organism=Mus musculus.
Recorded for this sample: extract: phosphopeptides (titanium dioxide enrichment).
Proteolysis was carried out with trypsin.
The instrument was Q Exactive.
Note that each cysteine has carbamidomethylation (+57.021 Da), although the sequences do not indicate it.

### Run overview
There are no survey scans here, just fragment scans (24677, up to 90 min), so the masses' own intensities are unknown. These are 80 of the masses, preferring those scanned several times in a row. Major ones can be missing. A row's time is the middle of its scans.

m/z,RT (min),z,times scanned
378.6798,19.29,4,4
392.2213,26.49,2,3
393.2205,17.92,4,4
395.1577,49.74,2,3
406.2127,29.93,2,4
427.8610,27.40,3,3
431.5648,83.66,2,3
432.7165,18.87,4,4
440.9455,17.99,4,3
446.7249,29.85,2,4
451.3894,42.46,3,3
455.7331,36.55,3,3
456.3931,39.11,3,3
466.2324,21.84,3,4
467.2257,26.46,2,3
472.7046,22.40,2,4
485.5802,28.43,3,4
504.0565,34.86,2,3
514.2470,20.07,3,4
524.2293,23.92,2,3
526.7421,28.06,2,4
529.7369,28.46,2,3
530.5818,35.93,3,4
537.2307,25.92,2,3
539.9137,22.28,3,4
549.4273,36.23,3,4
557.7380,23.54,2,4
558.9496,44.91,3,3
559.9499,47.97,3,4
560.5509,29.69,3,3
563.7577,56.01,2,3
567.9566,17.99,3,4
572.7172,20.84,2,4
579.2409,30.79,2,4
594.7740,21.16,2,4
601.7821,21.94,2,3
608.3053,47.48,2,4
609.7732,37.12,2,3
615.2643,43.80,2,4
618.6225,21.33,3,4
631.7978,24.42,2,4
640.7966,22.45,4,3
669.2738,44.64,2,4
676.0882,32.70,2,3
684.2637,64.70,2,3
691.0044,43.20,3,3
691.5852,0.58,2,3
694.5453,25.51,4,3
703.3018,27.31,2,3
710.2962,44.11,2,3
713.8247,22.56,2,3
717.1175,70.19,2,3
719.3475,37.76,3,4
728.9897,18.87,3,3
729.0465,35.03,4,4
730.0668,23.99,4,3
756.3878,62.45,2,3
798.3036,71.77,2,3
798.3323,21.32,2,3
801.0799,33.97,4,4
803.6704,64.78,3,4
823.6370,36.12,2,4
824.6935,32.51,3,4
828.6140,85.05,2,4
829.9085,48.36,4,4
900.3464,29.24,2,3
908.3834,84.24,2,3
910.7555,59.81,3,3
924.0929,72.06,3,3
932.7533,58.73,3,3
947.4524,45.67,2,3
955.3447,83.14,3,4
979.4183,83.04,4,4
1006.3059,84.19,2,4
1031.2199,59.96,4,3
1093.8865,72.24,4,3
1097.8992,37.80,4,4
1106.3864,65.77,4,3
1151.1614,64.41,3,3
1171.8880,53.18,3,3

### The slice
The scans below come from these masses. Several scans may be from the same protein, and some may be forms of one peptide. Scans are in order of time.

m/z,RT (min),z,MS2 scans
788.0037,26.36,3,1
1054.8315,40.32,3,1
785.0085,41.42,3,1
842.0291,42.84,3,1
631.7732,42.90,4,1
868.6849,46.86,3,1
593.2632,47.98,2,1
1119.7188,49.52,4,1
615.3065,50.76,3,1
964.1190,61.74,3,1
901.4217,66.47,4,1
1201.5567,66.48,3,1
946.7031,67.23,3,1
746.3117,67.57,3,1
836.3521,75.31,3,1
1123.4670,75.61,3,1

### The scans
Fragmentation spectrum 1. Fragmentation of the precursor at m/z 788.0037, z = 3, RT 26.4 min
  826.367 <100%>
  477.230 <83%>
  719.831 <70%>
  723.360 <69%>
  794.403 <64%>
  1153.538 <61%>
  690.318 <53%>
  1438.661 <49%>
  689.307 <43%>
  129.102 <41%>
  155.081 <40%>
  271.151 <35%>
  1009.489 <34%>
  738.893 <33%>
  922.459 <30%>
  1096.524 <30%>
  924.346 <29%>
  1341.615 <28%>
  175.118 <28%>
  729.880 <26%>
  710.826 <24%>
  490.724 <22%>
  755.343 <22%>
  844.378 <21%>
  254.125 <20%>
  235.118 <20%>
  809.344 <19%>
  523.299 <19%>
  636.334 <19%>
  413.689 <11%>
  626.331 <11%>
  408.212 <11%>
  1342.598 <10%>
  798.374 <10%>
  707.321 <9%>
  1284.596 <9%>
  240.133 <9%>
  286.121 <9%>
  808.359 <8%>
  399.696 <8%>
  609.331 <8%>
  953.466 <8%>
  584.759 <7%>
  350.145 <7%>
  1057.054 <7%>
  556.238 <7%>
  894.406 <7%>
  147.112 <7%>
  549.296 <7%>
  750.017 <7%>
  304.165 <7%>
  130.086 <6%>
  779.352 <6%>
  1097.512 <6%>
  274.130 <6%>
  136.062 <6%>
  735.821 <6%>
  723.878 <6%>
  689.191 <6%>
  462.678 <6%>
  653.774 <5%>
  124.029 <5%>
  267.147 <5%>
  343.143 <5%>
ID: NRHS(ph)PDHPGMGSSQASSSSSLR (prob. 99%)
Protein: Mediator of RNA polymerase II transcription subunit 19 (Med19, Q8C1S0)
Marked peaks: 155.08 [int. PG]; 175.12 [y1]; 235.12 [int. HP]; 254.13 [b2-NH3]; 271.15 [b2]; 286.12 [int. PGM]; 343.14 [int. PGMG]; 350.15 [int. PDH]; 408.21 [b3]; 413.69 [b7-H3PO4^2]; 462.68 [b7^2]; 477.23 [b4-H3PO4]; 490.72 [b9-H3PO4^2]; 549.30 [y5]; 556.24 [b10-H3PO4^2]; 584.76 [b11-H3PO4^2]; 636.33 [y6]; 689.31 [b6-H3PO4]; 710.83 [y15-H2O^2]; 719.83 [y15^2]; 723.36 [y7]; 735.82 [b14-H3PO4^2]; 755.34 [precursor-H3PO4^3]; 779.35 [y16-H2O^2]; 794.40 [y8]; 826.37 [b7-H3PO4]; 894.41 [y18^2]; 922.46 [y9]; 924.35 [b7]; 1009.49 [y10]; 1096.52 [y11]; 1153.54 [y12]; 1284.60 [y13]; 1341.62 [y14]; 1438.66 [y15]

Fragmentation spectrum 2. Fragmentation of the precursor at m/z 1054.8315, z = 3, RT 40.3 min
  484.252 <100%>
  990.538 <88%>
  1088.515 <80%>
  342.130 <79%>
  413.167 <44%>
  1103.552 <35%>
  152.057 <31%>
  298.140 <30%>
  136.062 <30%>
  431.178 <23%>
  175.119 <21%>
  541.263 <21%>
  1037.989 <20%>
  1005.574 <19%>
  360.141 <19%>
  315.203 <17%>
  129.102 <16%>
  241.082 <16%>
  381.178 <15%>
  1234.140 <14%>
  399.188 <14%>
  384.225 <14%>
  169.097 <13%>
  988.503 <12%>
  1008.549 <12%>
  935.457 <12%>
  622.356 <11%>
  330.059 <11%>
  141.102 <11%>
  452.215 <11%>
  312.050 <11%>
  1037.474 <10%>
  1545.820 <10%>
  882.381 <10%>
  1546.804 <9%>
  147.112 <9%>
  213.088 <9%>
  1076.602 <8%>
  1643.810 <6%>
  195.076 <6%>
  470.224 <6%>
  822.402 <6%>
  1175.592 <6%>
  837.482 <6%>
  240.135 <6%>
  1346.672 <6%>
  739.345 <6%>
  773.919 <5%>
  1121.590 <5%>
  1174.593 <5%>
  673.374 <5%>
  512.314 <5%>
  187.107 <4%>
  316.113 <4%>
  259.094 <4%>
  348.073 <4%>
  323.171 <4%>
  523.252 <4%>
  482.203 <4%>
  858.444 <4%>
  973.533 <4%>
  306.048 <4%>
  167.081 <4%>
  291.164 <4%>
ID: unidentified

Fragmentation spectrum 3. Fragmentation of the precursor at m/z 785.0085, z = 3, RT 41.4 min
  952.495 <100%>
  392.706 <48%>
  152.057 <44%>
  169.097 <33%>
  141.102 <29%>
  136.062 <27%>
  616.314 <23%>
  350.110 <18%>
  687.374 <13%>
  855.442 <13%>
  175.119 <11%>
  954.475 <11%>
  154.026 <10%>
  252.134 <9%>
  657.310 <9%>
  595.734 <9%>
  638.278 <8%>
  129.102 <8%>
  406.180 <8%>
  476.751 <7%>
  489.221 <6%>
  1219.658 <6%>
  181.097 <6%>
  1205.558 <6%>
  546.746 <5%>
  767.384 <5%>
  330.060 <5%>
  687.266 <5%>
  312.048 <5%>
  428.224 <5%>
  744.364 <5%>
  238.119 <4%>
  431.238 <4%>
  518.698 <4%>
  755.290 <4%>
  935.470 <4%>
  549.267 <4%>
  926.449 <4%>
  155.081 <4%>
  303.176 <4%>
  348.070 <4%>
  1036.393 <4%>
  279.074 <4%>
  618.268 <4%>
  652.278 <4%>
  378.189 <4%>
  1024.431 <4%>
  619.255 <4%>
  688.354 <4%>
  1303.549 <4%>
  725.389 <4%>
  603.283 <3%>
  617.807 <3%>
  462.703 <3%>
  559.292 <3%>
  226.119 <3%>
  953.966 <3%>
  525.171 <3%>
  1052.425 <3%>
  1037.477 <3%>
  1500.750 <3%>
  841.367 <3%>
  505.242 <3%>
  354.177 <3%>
ID: APT(ph)PGGGHPDS(ph)PGLPAPAGQQQR (prob. 99%)
Protein: Amyloid-beta A4 precursor protein-binding family A member 1 (Apba1, B2RUJ5)
Marked peaks: 141.10 [a2]; 155.08 [int. PG]; 169.10 [b2]; 175.12 [y1]; 226.12 [int. PAG]; 252.13 [b3-H3PO4]; 279.07 [int. PT(ph)]; 303.18 [y2]; 350.11 [b3]; 354.18 [int. PAGQ]; 392.71 [y7^2]; 406.18 [int. PGGGH]; 428.22 [y8^2]; 431.24 [y3]; 476.75 [y9^2]; 518.70 [b11-H3PO4^2]; 559.29 [y4]; 595.73 [b13-H3PO4^2]; 616.31 [y5]; 652.28 [b14-H3PO4^2]; 657.31 [b8-H3PO4]; 755.29 [b8]; 767.38 [y7-NH3]; 855.44 [y8]; 935.47 [y9-NH3]; 952.50 [y9]; 1036.39 [b11-H3PO4]; 1219.66 [y12]; 1303.55 [b14-H3PO4]; 1500.75 [y15-H3PO4]

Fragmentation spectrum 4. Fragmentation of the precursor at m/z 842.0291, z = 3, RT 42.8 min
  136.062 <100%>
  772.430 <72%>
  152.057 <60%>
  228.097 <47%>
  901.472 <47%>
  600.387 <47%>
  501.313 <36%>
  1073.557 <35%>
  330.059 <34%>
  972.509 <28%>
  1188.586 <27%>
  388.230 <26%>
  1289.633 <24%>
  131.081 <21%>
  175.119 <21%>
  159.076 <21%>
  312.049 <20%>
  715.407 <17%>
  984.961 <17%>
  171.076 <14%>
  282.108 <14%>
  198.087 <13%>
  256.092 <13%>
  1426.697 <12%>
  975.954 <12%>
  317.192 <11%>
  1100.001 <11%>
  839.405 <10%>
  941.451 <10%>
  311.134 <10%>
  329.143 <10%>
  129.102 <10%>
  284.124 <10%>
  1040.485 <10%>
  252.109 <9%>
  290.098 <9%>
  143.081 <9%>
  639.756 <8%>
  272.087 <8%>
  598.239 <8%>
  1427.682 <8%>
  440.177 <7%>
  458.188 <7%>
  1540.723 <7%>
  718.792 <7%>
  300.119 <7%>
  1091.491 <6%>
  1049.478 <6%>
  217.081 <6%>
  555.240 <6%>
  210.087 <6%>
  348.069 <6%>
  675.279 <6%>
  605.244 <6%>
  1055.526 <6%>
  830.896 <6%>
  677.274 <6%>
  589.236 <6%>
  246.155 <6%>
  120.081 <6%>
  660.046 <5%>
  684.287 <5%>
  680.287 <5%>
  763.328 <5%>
ID: SAS(ph)TESGFHNHTDTAEGDVLAAAR (prob. 90%) / S(ph)ASTESGFHNHTDTAEGDVLAAAR (prob. 5%)
The site of the modification is ambiguous.
Protein: Amyloid-beta A4 precursor protein-binding family A member 1 (Apba1, B2RUJ5)
Marked peaks for the first candidate: 120.08 [imm F]; 131.08 [a2]; 143.08 [int. AA]; 159.08 [b2]; 175.12 [y1]; 217.08 [int. ES]; 228.10 [b3-H3PO4]; 246.16 [y2]; 252.11 [int. HN]; 317.19 [y3]; 329.14 [b4-H3PO4]; 388.23 [y4]; 458.19 [b5-H3PO4]; 501.31 [y5]; 600.39 [y6]; 677.27 [b13-H3PO4^2]; 715.41 [y7]; 772.43 [y8]; 839.41 [y16^2]; 901.47 [y9]; 941.45 [y18^2]; 972.51 [y10]; 975.95 [y19-H2O^2]; 984.96 [y19^2]; 1040.49 [y20-H2O^2]; 1049.48 [y20^2]; 1073.56 [y11]; 1091.49 [y21-NH3^2]; 1100.00 [y21^2]; 1188.59 [y12]; 1289.63 [y13]; 1426.70 [y14]; 1540.72 [y15]

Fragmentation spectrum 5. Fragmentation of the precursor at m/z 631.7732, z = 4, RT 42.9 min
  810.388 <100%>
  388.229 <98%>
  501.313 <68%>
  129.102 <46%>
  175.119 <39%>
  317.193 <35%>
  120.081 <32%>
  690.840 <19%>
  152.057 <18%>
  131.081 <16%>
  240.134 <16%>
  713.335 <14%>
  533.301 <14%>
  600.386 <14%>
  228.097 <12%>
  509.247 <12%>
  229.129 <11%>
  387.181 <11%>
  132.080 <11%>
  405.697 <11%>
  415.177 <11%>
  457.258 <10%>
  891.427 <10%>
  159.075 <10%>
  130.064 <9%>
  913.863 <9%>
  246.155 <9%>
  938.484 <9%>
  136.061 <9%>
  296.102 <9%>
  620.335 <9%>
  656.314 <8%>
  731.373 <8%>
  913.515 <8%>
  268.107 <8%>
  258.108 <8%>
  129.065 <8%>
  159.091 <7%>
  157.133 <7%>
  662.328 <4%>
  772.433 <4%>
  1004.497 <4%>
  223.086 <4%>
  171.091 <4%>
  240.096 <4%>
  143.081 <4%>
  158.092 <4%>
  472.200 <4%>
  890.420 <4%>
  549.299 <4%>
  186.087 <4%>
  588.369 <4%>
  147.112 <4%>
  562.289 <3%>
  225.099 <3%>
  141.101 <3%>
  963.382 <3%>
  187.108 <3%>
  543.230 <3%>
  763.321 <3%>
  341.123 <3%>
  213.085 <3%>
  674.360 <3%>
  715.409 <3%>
ID: SAS(ph)TESGFHNHTDTAEGDVLAAAR (prob. 35%) / SASTES(ph)GFHNHTDTAEGDVLAAAR (prob. 25%) / SASTESGFHNHTDT(ph)AEGDVLAAAR (prob. 10%) / SASTESGFHNHT(ph)DTAEGDVLAAAR (prob. 10%)
The site of the modification is ambiguous.
Protein: Amyloid-beta A4 precursor protein-binding family A member 1 (Apba1, B2RUJ5), if the peptide is right
Marked peaks for the first candidate: 120.08 [imm F]; 131.08 [a2]; 143.08 [int. AA]; 158.09 [y1-NH3]; 159.08 [b2]; 175.12 [y1]; 228.10 [b3-H3PO4]; 229.13 [y2-NH3]; 240.10 [int. AEG-H2O]; 246.16 [y2]; 258.11 [int. AEG]; 317.19 [y3]; 388.23 [y4]; 501.31 [y5]; 600.39 [y6]; 715.41 [y7]; 763.32 [b15-H3PO4^2]; 772.43 [y8]; 913.86 [b18-H3PO4^2]

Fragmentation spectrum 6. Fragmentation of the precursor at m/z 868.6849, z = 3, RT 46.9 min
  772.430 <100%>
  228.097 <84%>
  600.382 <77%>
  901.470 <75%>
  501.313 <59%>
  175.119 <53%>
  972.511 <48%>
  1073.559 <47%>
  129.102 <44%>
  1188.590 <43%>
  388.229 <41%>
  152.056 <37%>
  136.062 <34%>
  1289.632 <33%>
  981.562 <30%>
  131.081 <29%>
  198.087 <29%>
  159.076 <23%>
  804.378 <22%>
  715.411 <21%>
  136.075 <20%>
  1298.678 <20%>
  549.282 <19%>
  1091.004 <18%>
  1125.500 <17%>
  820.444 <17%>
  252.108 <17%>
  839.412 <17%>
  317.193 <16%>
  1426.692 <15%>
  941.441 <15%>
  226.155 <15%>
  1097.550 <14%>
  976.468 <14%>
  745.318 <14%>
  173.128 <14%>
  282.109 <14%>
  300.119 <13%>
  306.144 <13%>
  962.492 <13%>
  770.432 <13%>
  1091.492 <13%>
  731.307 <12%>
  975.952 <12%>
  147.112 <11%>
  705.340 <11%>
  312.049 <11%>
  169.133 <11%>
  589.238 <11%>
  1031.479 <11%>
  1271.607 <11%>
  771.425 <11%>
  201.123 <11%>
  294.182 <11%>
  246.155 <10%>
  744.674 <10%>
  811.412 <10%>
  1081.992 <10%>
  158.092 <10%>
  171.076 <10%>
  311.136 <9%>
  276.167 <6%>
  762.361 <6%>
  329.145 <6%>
Compared with scan 4, the neutral mass is about 79.97 Da heavier. Shared peaks include that scan's y8, y9, y10, y11, y12, y13, y14 and y18^2.
ID: SAS(ph)TES(ph)GFHNHTDTAEGDVLAAAR (prob. 90%) / S(ph)ASTES(ph)GFHNHTDTAEGDVLAAAR (prob. 5%)
The site of the modification is ambiguous.
Protein: Amyloid-beta A4 precursor protein-binding family A member 1 (Apba1, B2RUJ5)
Marked peaks for the first candidate: 131.08 [a2]; 158.09 [y1-NH3]; 159.08 [b2]; 175.12 [y1]; 228.10 [b3-H3PO4]; 246.16 [y2]; 252.11 [int. HN]; 317.19 [y3]; 329.15 [b4-H3PO4]; 388.23 [y4]; 501.31 [y5]; 600.38 [y6]; 705.34 [y14-NH3^2]; 715.41 [y7]; 762.36 [y15-NH3^2]; 772.43 [y8]; 901.47 [y9]; 941.44 [y18^2]; 972.51 [y10]; 975.95 [y19-H3PO4^2]; 1073.56 [y11]; 1091.00 [y21-H3PO4^2]; 1188.59 [y12]; 1289.63 [y13]; 1426.69 [y14]

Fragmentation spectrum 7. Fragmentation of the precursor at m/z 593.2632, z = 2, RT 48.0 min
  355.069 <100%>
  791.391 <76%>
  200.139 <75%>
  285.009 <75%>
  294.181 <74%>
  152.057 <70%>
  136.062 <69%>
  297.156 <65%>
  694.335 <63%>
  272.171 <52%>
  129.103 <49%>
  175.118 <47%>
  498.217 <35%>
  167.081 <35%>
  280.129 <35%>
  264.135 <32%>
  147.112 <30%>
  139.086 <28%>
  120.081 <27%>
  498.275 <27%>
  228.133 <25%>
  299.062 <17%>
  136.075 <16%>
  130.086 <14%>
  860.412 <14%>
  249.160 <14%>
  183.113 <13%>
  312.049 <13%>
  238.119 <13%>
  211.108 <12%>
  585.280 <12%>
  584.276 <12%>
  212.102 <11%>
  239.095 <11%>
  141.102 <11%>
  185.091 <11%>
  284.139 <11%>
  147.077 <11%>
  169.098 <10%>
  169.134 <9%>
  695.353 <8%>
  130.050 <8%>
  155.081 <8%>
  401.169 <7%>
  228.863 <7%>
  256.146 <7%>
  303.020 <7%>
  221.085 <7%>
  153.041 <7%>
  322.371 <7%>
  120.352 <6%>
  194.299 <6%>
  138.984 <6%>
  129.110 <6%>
ID: NLS(ph)PPSTDFK (prob. 99%)
Protein: Isoform 2 of RING finger protein 214 (Rnf214, Q8BFU3-2)
Marked peaks: 120.08 [imm F]; 129.10 [y1-H2O]; 130.09 [y1-NH3]; 147.11 [y1]; 200.14 [a2]; 211.11 [b2-NH3]; 228.13 [b2]; 294.18 [y2]; 297.16 [b3-H3PO4]; 498.22 [int. PPSTD]; 694.34 [y6]; 791.39 [y7]; 860.41 [y8-H3PO4]

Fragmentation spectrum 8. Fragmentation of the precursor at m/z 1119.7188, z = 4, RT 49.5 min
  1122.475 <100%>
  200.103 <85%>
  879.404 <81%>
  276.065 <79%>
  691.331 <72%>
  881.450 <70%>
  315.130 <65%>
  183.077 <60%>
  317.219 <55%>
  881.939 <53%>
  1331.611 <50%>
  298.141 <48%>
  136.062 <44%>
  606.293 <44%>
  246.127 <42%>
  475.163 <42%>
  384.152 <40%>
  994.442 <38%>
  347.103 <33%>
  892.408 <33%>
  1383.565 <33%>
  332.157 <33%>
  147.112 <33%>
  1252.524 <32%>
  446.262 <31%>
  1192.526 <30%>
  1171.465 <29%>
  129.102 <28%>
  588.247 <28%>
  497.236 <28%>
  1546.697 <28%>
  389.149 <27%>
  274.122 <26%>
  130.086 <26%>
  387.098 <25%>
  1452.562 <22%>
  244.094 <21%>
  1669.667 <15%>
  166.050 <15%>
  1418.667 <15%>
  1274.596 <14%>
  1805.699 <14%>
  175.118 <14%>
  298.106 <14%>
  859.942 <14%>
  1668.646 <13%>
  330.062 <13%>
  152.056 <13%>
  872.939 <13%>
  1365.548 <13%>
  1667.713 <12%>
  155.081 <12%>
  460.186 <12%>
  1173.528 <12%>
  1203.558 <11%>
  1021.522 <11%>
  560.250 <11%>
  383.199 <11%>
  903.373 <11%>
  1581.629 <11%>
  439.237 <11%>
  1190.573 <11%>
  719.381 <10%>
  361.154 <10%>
ID: AQDCISQGPSPTPTHGYAHQPPLMHSES(ph)MEEDCLCEGLK picked at isotope +1 (prob. 70%) / AQDCISQGPSPTPTHGYAHQPPLMHS(ph)ESMEEDCLCEGLK picked at isotope +1 (prob. 30%)
The site of the modification is ambiguous.
Protein: Serine/threonine-protein kinase SIK3 (Sik3, Q6P4S6)
Marked peaks for the first candidate: 129.10 [y1-H2O]; 130.09 [y1-NH3]; 147.11 [y1]; 155.08 [int. GP]; 183.08 [b2-NH3]; 200.10 [b2]; 244.09 [int. QD]; 246.13 [int. CI-CO]; 274.12 [int. CI]; 276.07 [int. DC]; 298.11 [b3-NH3]; 315.13 [b3]; 317.22 [y3]; 347.10 [int. CEG]; 361.15 [int. CIS]; 389.15 [int. DCI]; 439.24 [int. PPLM]; 446.26 [y4]; 460.19 [int. LCEG]; 475.16 [b4]; 560.25 [a5]; 588.25 [b5]; 606.29 [y5]; 719.38 [y6]; 879.40 [y7]; 903.37 [y15-H3PO4^2]; 994.44 [y8]; 1122.48 [y19-H3PO4^2]; 1171.47 [y19^2]; 1252.52 [y10]; 1365.55 [y11-H2O]; 1383.57 [y11]; 1581.63 [y13-H3PO4]; 1667.71 [y28^2]; 1668.65 [y14-H3PO4]; 1805.70 [y15-H3PO4]

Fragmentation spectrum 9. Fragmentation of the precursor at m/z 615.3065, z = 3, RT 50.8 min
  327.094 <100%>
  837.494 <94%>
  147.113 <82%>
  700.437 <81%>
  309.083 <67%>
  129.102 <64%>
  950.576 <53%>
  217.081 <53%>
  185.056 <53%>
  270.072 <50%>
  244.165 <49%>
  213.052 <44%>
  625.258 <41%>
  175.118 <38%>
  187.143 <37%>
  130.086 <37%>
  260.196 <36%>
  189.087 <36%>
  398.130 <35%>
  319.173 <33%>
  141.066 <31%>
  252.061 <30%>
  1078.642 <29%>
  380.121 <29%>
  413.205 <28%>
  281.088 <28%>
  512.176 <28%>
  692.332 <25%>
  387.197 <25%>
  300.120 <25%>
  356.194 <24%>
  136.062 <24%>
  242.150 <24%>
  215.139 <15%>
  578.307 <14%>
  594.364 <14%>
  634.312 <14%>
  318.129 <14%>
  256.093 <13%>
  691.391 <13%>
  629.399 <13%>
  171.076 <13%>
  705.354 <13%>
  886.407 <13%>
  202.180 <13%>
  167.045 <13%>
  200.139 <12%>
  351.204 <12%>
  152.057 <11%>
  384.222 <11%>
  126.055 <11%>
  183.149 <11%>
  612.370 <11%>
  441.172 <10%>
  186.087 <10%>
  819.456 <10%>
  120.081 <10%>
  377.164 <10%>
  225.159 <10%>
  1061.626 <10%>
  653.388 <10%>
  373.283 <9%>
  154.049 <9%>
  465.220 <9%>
ID: AS(ph)DGGANIQLHAQQLLK (prob. 99%)
Protein: Serine/threonine-protein kinase SIK3 (Sik3, Q6P4S6)
Marked peaks: 129.10 [y1-H2O]; 130.09 [y1-NH3]; 141.07 [b2-H3PO4]; 147.11 [y1]; 186.09 [int. GGA]; 187.14 [y3^2]; 256.09 [b3-H3PO4]; 260.20 [y2]; 356.19 [int. NIQ]; 373.28 [y3]; 441.17 [b6-H3PO4]; 465.22 [int. HAQQ]; 612.37 [y5-NH3]; 629.40 [y5]; 653.39 [y11^2]; 700.44 [y6]; 837.49 [y7]; 950.58 [y8]; 1061.63 [y9-NH3]; 1078.64 [y9]

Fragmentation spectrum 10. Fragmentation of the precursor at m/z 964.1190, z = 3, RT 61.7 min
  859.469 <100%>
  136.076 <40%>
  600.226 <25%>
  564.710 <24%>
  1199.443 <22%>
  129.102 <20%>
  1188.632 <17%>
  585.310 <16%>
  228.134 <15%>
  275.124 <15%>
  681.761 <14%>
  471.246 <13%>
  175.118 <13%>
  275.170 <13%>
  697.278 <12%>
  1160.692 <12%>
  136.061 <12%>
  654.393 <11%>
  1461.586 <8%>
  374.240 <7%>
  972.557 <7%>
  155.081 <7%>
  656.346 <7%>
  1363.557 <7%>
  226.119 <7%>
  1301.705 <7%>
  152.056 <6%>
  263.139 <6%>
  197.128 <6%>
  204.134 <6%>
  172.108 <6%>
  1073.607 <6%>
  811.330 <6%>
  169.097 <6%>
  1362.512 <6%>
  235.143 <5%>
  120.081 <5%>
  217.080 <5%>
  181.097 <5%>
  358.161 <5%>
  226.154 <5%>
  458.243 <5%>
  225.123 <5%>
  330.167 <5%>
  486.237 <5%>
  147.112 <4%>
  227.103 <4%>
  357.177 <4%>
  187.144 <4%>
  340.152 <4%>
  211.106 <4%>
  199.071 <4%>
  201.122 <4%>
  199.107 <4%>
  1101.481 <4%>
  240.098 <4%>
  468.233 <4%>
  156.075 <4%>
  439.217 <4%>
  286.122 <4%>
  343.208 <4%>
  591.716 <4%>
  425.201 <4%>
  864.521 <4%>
ID: HHT(ph)IQNSDDAYVQLDTLPGMSLVAGK (prob. 95%)
Protein: Serine/threonine-protein kinase SIK3 (Sik3, Q6P4S6)
Marked peaks: 129.10 [y1-H2O]; 136.08 [imm Y]; 147.11 [y1]; 155.08 [int. PG]; 199.07 [int. DT-H2O]; 201.12 [int. SL]; 204.13 [y2]; 217.08 [int. DT]; 228.13 [int. VQ]; 235.14 [int. YV-CO]; 263.14 [int. YV]; 275.12 [b2]; 275.17 [y3]; 286.12 [int. PGM]; 330.17 [int. LDT]; 357.18 [b6-H3PO4^2]; 358.16 [b3-H3PO4]; 374.24 [y4]; 471.25 [b4-H3PO4]; 486.24 [int. PGMSL]; 564.71 [b9^2]; 585.31 [int. PGMSLV]; 591.72 [b10-NH3^2]; 600.23 [b10^2]; 681.76 [b11^2]; 697.28 [b5]; 811.33 [b6]; 859.47 [y9]; 972.56 [y10]; 1073.61 [y11]; 1101.48 [b10-H3PO4]; 1188.63 [y12]; 1199.44 [b10]; 1301.71 [y13]; 1362.51 [b11]; 1461.59 [b12]

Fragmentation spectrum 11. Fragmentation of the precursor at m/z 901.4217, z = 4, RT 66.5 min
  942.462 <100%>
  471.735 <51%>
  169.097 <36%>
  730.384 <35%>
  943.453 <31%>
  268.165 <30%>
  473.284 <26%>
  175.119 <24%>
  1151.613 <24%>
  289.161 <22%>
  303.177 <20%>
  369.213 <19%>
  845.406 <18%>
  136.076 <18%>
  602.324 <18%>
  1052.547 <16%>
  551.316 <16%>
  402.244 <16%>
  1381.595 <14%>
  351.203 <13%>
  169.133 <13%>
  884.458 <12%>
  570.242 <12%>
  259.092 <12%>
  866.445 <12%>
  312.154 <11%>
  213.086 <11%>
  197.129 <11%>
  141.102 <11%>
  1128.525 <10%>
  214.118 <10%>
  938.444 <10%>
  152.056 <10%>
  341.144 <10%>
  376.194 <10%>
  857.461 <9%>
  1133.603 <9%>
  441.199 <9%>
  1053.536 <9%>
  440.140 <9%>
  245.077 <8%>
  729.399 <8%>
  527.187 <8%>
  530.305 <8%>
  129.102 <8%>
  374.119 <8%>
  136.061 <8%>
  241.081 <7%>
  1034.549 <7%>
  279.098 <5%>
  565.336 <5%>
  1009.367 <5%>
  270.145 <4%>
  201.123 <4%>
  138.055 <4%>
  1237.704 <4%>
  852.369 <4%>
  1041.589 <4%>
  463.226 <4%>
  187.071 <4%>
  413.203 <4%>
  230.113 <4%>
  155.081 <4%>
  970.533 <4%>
ID: GPSPLVTM(ox)T(ph)PAVPAVTPVDEESSDGEPDQEAVQR picked at isotope +1 (prob. 25%) / GPSPLVTMT(ph)PAVP(ox)AVTPVDEESSDGEPDQEAVQR picked at isotope +1 (prob. 25%) / GPSPLVTMT(ph)PAVPAVTP(ox)VDEESSDGEPDQEAVQR picked at isotope +1 (prob. 20%) / GPSPLVT(ph)M(ox)TPAVPAVTPVDEESSDGEPDQEAVQR picked at isotope +1 (prob. 5%)
The site of the modification is ambiguous.
Protein: Serine/threonine-protein kinase SIK3 (Sik3, Q6P4S6), if the peptide is right
Marked peaks for the first candidate: 155.08 [b2]; 175.12 [y1]; 214.12 [a3]; 268.17 [int. PAV]; 303.18 [y2]; 312.15 [int. PVD]; 341.14 [int. PDQ]; 369.21 [int. PAVT]; 374.12 [int. DEE]; 402.24 [y3]; 413.20 [int. TPVD]; 441.20 [int. PVDE]; 463.23 [y8-NH3^2]; 471.74 [y8^2]; 473.28 [y4]; 551.32 [b6]; 565.34 [int. PAVTPV]; 570.24 [int. PVDEE]; 602.32 [y5]; 730.38 [y6]; 845.41 [y7]; 942.46 [y8]; 1128.53 [y10]

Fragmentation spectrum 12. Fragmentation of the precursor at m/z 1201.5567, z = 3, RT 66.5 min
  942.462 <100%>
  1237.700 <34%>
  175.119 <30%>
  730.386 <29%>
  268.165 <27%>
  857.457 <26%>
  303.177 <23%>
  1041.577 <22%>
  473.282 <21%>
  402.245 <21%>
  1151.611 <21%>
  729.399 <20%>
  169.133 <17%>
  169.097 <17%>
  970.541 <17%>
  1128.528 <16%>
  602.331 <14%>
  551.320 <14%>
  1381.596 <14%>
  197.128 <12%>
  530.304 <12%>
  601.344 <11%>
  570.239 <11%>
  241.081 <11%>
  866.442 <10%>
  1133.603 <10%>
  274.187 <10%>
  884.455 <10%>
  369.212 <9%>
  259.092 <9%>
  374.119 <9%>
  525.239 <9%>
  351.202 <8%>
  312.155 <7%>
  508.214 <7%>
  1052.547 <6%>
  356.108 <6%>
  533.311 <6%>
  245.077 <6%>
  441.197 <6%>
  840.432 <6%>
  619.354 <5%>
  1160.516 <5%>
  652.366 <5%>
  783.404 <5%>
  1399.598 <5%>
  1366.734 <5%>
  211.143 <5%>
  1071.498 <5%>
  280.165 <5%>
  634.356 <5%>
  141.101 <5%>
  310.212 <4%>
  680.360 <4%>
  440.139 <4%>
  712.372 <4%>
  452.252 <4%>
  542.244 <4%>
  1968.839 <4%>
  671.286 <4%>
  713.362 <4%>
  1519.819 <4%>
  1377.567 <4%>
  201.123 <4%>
ID: GPSPLVTMT(ph)PAVP(ox)AVTPVDEESSDGEPDQEAVQR picked at isotope +1 (prob. 50%) / GPSPLVTMT(ph)PAVPAVTP(ox)VDEESSDGEPDQEAVQR picked at isotope +1 (prob. 30%)
The site of the modification is ambiguous.
Protein: Serine/threonine-protein kinase SIK3 (Sik3, Q6P4S6), if the peptide is right
Marked peaks for the first candidate: 141.10 [int. PA-CO]; 169.10 [int. PA]; 169.13 [int. PV-CO]; 175.12 [y1]; 197.13 [int. PV]; 201.12 [int. VT]; 211.14 [int. PL]; 241.08 [int. EE-H2O]; 245.08 [int. DE]; 259.09 [int. EE]; 268.17 [int. PAV]; 303.18 [y2]; 310.21 [int. PLV]; 312.16 [int. PVD]; 356.11 [int. DEE-H2O]; 369.21 [int. AVTP]; 374.12 [int. DEE]; 402.25 [y3]; 441.20 [int. PVDE]; 452.25 [b5]; 473.28 [y4]; 533.31 [b6-H2O]; 551.32 [b6]; 570.24 [int. PVDEE]; 602.33 [y5]; 634.36 [b7-H2O]; 652.37 [b7]; 712.37 [y6-H2O]; 713.36 [y6-NH3]; 730.39 [y6]; 783.40 [b8]; 866.44 [b9-H3PO4]; 942.46 [y8]; 1071.50 [y9]; 1128.53 [y10]; 1133.60 [b12-H3PO4]; 1399.60 [y13-H2O]; 1968.84 [y18-H2O]

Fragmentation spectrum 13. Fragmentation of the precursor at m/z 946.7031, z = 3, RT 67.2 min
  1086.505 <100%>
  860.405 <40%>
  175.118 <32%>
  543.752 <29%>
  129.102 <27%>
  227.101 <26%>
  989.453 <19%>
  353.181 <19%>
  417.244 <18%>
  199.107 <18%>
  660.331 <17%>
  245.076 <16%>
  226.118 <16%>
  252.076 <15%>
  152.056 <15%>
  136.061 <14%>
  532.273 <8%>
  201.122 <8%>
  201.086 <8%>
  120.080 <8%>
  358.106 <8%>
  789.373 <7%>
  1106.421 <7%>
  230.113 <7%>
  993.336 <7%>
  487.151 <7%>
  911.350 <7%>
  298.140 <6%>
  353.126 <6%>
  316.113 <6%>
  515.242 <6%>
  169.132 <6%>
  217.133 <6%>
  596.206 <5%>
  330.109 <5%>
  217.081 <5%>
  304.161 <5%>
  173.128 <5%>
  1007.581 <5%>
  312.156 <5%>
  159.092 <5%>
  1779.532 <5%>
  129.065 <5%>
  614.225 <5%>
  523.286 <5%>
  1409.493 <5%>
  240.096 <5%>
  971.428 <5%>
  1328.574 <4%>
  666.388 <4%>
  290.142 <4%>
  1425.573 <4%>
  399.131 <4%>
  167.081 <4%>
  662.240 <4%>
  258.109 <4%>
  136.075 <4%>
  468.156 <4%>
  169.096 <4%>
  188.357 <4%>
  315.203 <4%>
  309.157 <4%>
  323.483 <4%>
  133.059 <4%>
ID: (pyro)-QSMS(ph)SQS(ph)LDKAAEDMPEAEQDLER (prob. 60%) / (pyro)-QSMSS(ph)QS(ph)LDKAAEDMPEAEQDLER (prob. 25%) / (pyro)-QS(ph)MSSQS(ph)LDKAAEDMPEAEQDLER (prob. 10%)
The site of the modification is ambiguous.
Protein: Amyloid-beta A4 precursor protein-binding family A member 1 (Apba1, B2RUJ5)
Marked peaks for the first candidate: 175.12 [y1]; 199.11 [int. PE-CO]; 201.09 [int. AE]; 217.08 [int. ED-CO]; 227.10 [int. PE]; 230.11 [int. EQ-CO]; 240.10 [int. EQ-H2O]; 245.08 [int. ED]; 258.11 [int. EQ]; 298.14 [int. PEA]; 304.16 [y2]; 316.11 [int. AED]; 330.11 [b3]; 399.13 [b4-H3PO4]; 417.24 [y3]; 515.24 [y4-NH3]; 532.27 [y4]; 543.75 [y9^2]; 614.23 [b6-H3PO4]; 660.33 [y5]; 789.37 [y6]; 860.41 [y7]; 971.43 [y8-H2O]; 989.45 [y8]; 1086.51 [y9]

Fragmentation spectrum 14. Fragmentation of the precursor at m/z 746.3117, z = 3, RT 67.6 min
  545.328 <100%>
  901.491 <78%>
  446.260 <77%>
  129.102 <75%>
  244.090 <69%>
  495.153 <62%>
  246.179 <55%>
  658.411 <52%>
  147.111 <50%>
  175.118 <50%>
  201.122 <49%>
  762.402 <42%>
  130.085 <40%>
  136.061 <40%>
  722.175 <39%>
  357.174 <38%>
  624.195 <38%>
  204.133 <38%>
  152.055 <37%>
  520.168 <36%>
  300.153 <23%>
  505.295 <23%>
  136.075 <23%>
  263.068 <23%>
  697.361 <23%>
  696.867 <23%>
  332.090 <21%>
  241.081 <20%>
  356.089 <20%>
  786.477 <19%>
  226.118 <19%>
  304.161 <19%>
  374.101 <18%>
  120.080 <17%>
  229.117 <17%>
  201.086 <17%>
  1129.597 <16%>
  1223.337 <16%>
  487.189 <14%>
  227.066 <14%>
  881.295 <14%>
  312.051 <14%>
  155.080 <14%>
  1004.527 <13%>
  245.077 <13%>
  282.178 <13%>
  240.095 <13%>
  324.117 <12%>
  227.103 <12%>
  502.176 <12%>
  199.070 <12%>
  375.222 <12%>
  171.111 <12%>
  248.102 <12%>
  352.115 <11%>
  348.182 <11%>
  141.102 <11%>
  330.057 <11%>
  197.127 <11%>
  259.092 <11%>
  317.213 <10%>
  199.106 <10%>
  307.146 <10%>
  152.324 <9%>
ID: M(ox)DS(ph)YEQEEDIDQIVAEVK (prob. 99%)
Protein: Amyloid-beta A4 precursor protein-binding family A member 1 (Apba1, B2RUJ5)
Marked peaks: 129.10 [y1-H2O]; 130.09 [y1-NH3]; 136.08 [imm Y]; 147.11 [y1]; 171.11 [int. VA]; 199.07 [b2-CH4SO]; 201.09 [int. AE]; 201.12 [int. DI-CO]; 227.07 [int. ED-H2O]; 229.12 [int. DI]; 241.08 [int. EE-H2O]; 244.09 [int. DQ]; 245.08 [int. ED]; 246.18 [y2]; 259.09 [int. EE]; 263.07 [b2]; 300.15 [int. VAE]; 332.09 [b3-H3PO4]; 357.17 [int. IDQ]; 375.22 [y3]; 446.26 [y4]; 495.15 [b4-H3PO4]; 502.18 [int. QEED]; 545.33 [y5]; 624.20 [b5-H3PO4]; 658.41 [y6]; 722.18 [b5]; 786.48 [y7]; 881.30 [b7-H3PO4]; 901.49 [y8]; 1129.60 [y10]; 1223.34 [b9]

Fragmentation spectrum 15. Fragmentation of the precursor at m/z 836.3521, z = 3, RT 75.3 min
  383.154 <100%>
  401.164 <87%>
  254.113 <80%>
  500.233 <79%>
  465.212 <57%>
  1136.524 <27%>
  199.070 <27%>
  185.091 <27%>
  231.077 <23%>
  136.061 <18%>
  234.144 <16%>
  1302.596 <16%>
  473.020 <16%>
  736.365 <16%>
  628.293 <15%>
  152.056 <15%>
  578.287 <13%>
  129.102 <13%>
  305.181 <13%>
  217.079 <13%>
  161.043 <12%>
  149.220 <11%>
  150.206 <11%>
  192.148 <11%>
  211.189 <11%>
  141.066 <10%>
ID: (ac)-AASEVAGLGAGT(ph)PS(ph)PSESSALCASK (prob. 85%)
Protein: Isoform 2 of RING finger protein 214 (Rnf214, Q8BFU3-2) (or a close relative)
Marked peaks: 129.10 [y1-H2O]; 185.09 [b2]; 199.07 [int. SE-H2O]; 217.08 [int. SE]; 234.14 [y2]; 254.11 [b3-H2O]; 305.18 [y3]; 383.15 [b4-H2O]; 401.16 [b4]; 465.21 [y4]; 500.23 [b5]; 628.29 [b7]; 736.37 [y7]; 1136.52 [y11]; 1302.60 [y13-H3PO4]

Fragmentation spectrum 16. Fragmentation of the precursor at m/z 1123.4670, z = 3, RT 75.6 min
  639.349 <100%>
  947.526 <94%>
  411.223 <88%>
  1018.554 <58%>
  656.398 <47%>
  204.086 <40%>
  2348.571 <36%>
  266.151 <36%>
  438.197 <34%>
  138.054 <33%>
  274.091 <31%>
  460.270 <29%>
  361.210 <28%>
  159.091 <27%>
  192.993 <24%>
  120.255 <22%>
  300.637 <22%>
ID: S(ph)APPAGDEPLAETES(ph)ES(ph)EAELAGFSPVVDVK (prob. 25%) / SAPPAGDEPLAET(ph)ES(ph)ES(ph)EAELAGFSPVVDVK (prob. 15%) / S(ph)APPAGDEPLAET(ph)ESES(ph)EAELAGFSPVVDVK (prob. 10%) / S(ph)APPAGDEPLAET(ph)ES(ph)ESEAELAGFSPVVDVK (prob. 10%)
The site of the modification is ambiguous.
Protein: Reticulophagy regulator 2 (Retreg2, Q6NS82), if the peptide is right
Marked peaks for the first candidate: 266.15 [int. APP]; 361.21 [y3]; 411.22 [int. EPLA]; 438.20 [int. PPAGD]; 460.27 [y4]; 656.40 [y6]; 947.53 [y9]; 1018.55 [y10]

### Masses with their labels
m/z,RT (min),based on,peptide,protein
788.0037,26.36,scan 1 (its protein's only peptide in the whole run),NRHS(ph)PDHPGMGSSQASSSSSLR,Med19 (rests on one peptide)
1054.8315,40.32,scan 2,unknown,-
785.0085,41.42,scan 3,APT(ph)PGGGHPDS(ph)PGLPAPAGQQQR,Apba1
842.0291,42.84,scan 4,SAS(ph)TESGFHNHTDTAEGDVLAAAR (site uncertain),Apba1
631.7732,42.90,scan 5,SAS(ph)TESGFHNHTDTAEGDVLAAAR (only a guess),"Apba1, if the peptide is right"
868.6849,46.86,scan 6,SAS(ph)TES(ph)GFHNHTDTAEGDVLAAAR (site uncertain),Apba1
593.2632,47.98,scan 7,NLS(ph)PPSTDFK,Rnf214
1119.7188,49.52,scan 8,AQDCISQGPSPTPTHGYAHQPPLMHSES(ph)MEEDCLCEGLK picked at isotope +1 (site uncertain),Sik3
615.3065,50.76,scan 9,AS(ph)DGGANIQLHAQQLLK,Sik3
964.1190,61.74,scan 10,HHT(ph)IQNSDDAYVQLDTLPGMSLVAGK,Sik3
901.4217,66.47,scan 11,GPSPLVTM(ox)T(ph)PAVPAVTPVDEESSDGEPDQEAVQR picked at isotope +1 (only a guess),"Sik3, if the peptide is right"
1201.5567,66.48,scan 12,GPSPLVTMT(ph)PAVP(ox)AVTPVDEESSDGEPDQEAVQR picked at isotope +1 (uncertain),"Sik3, if the peptide is right"
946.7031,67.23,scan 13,(pyro)-QSMS(ph)SQS(ph)LDKAAEDMPEAEQDLER (site uncertain),Apba1
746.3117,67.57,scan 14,M(ox)DS(ph)YEQEEDIDQIVAEVK,Apba1
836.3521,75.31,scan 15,(ac)-AASEVAGLGAGT(ph)PS(ph)PSESSALCASK,Rnf214 (or a close relative)
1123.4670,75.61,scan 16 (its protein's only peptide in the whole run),S(ph)APPAGDEPLAETES(ph)ES(ph)EAELAGFSPVVDVK (only a guess),"Retreg2, if the peptide is right (rests on one peptide)"

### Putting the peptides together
- Scans 3, 4, 6, 13 and 14: 4 peptides of Amyloid-beta A4 precursor protein-binding family A member 1 (Apba1, B2RUJ5). These scans cover residues 82-105 and 265-329 of its 842 residues. Scan 5 may belong here too.
- Scans 7 and 15: 2 peptides of Isoform 2 of RING finger protein 214 (Rnf214, Q8BFU3-2). These scans cover residues 2-26 and 46-55 of its 548 residues. 1 of the peptides could also come from a close relative.
- Scans 8, 9 and 10: 3 peptides of Serine/threonine-protein kinase SIK3 (Sik3, Q6P4S6). These scans cover residues 550-566, 1116-1154 and 1264-1289 of its 1369 residues. Scans 11 and 12 may belong here too.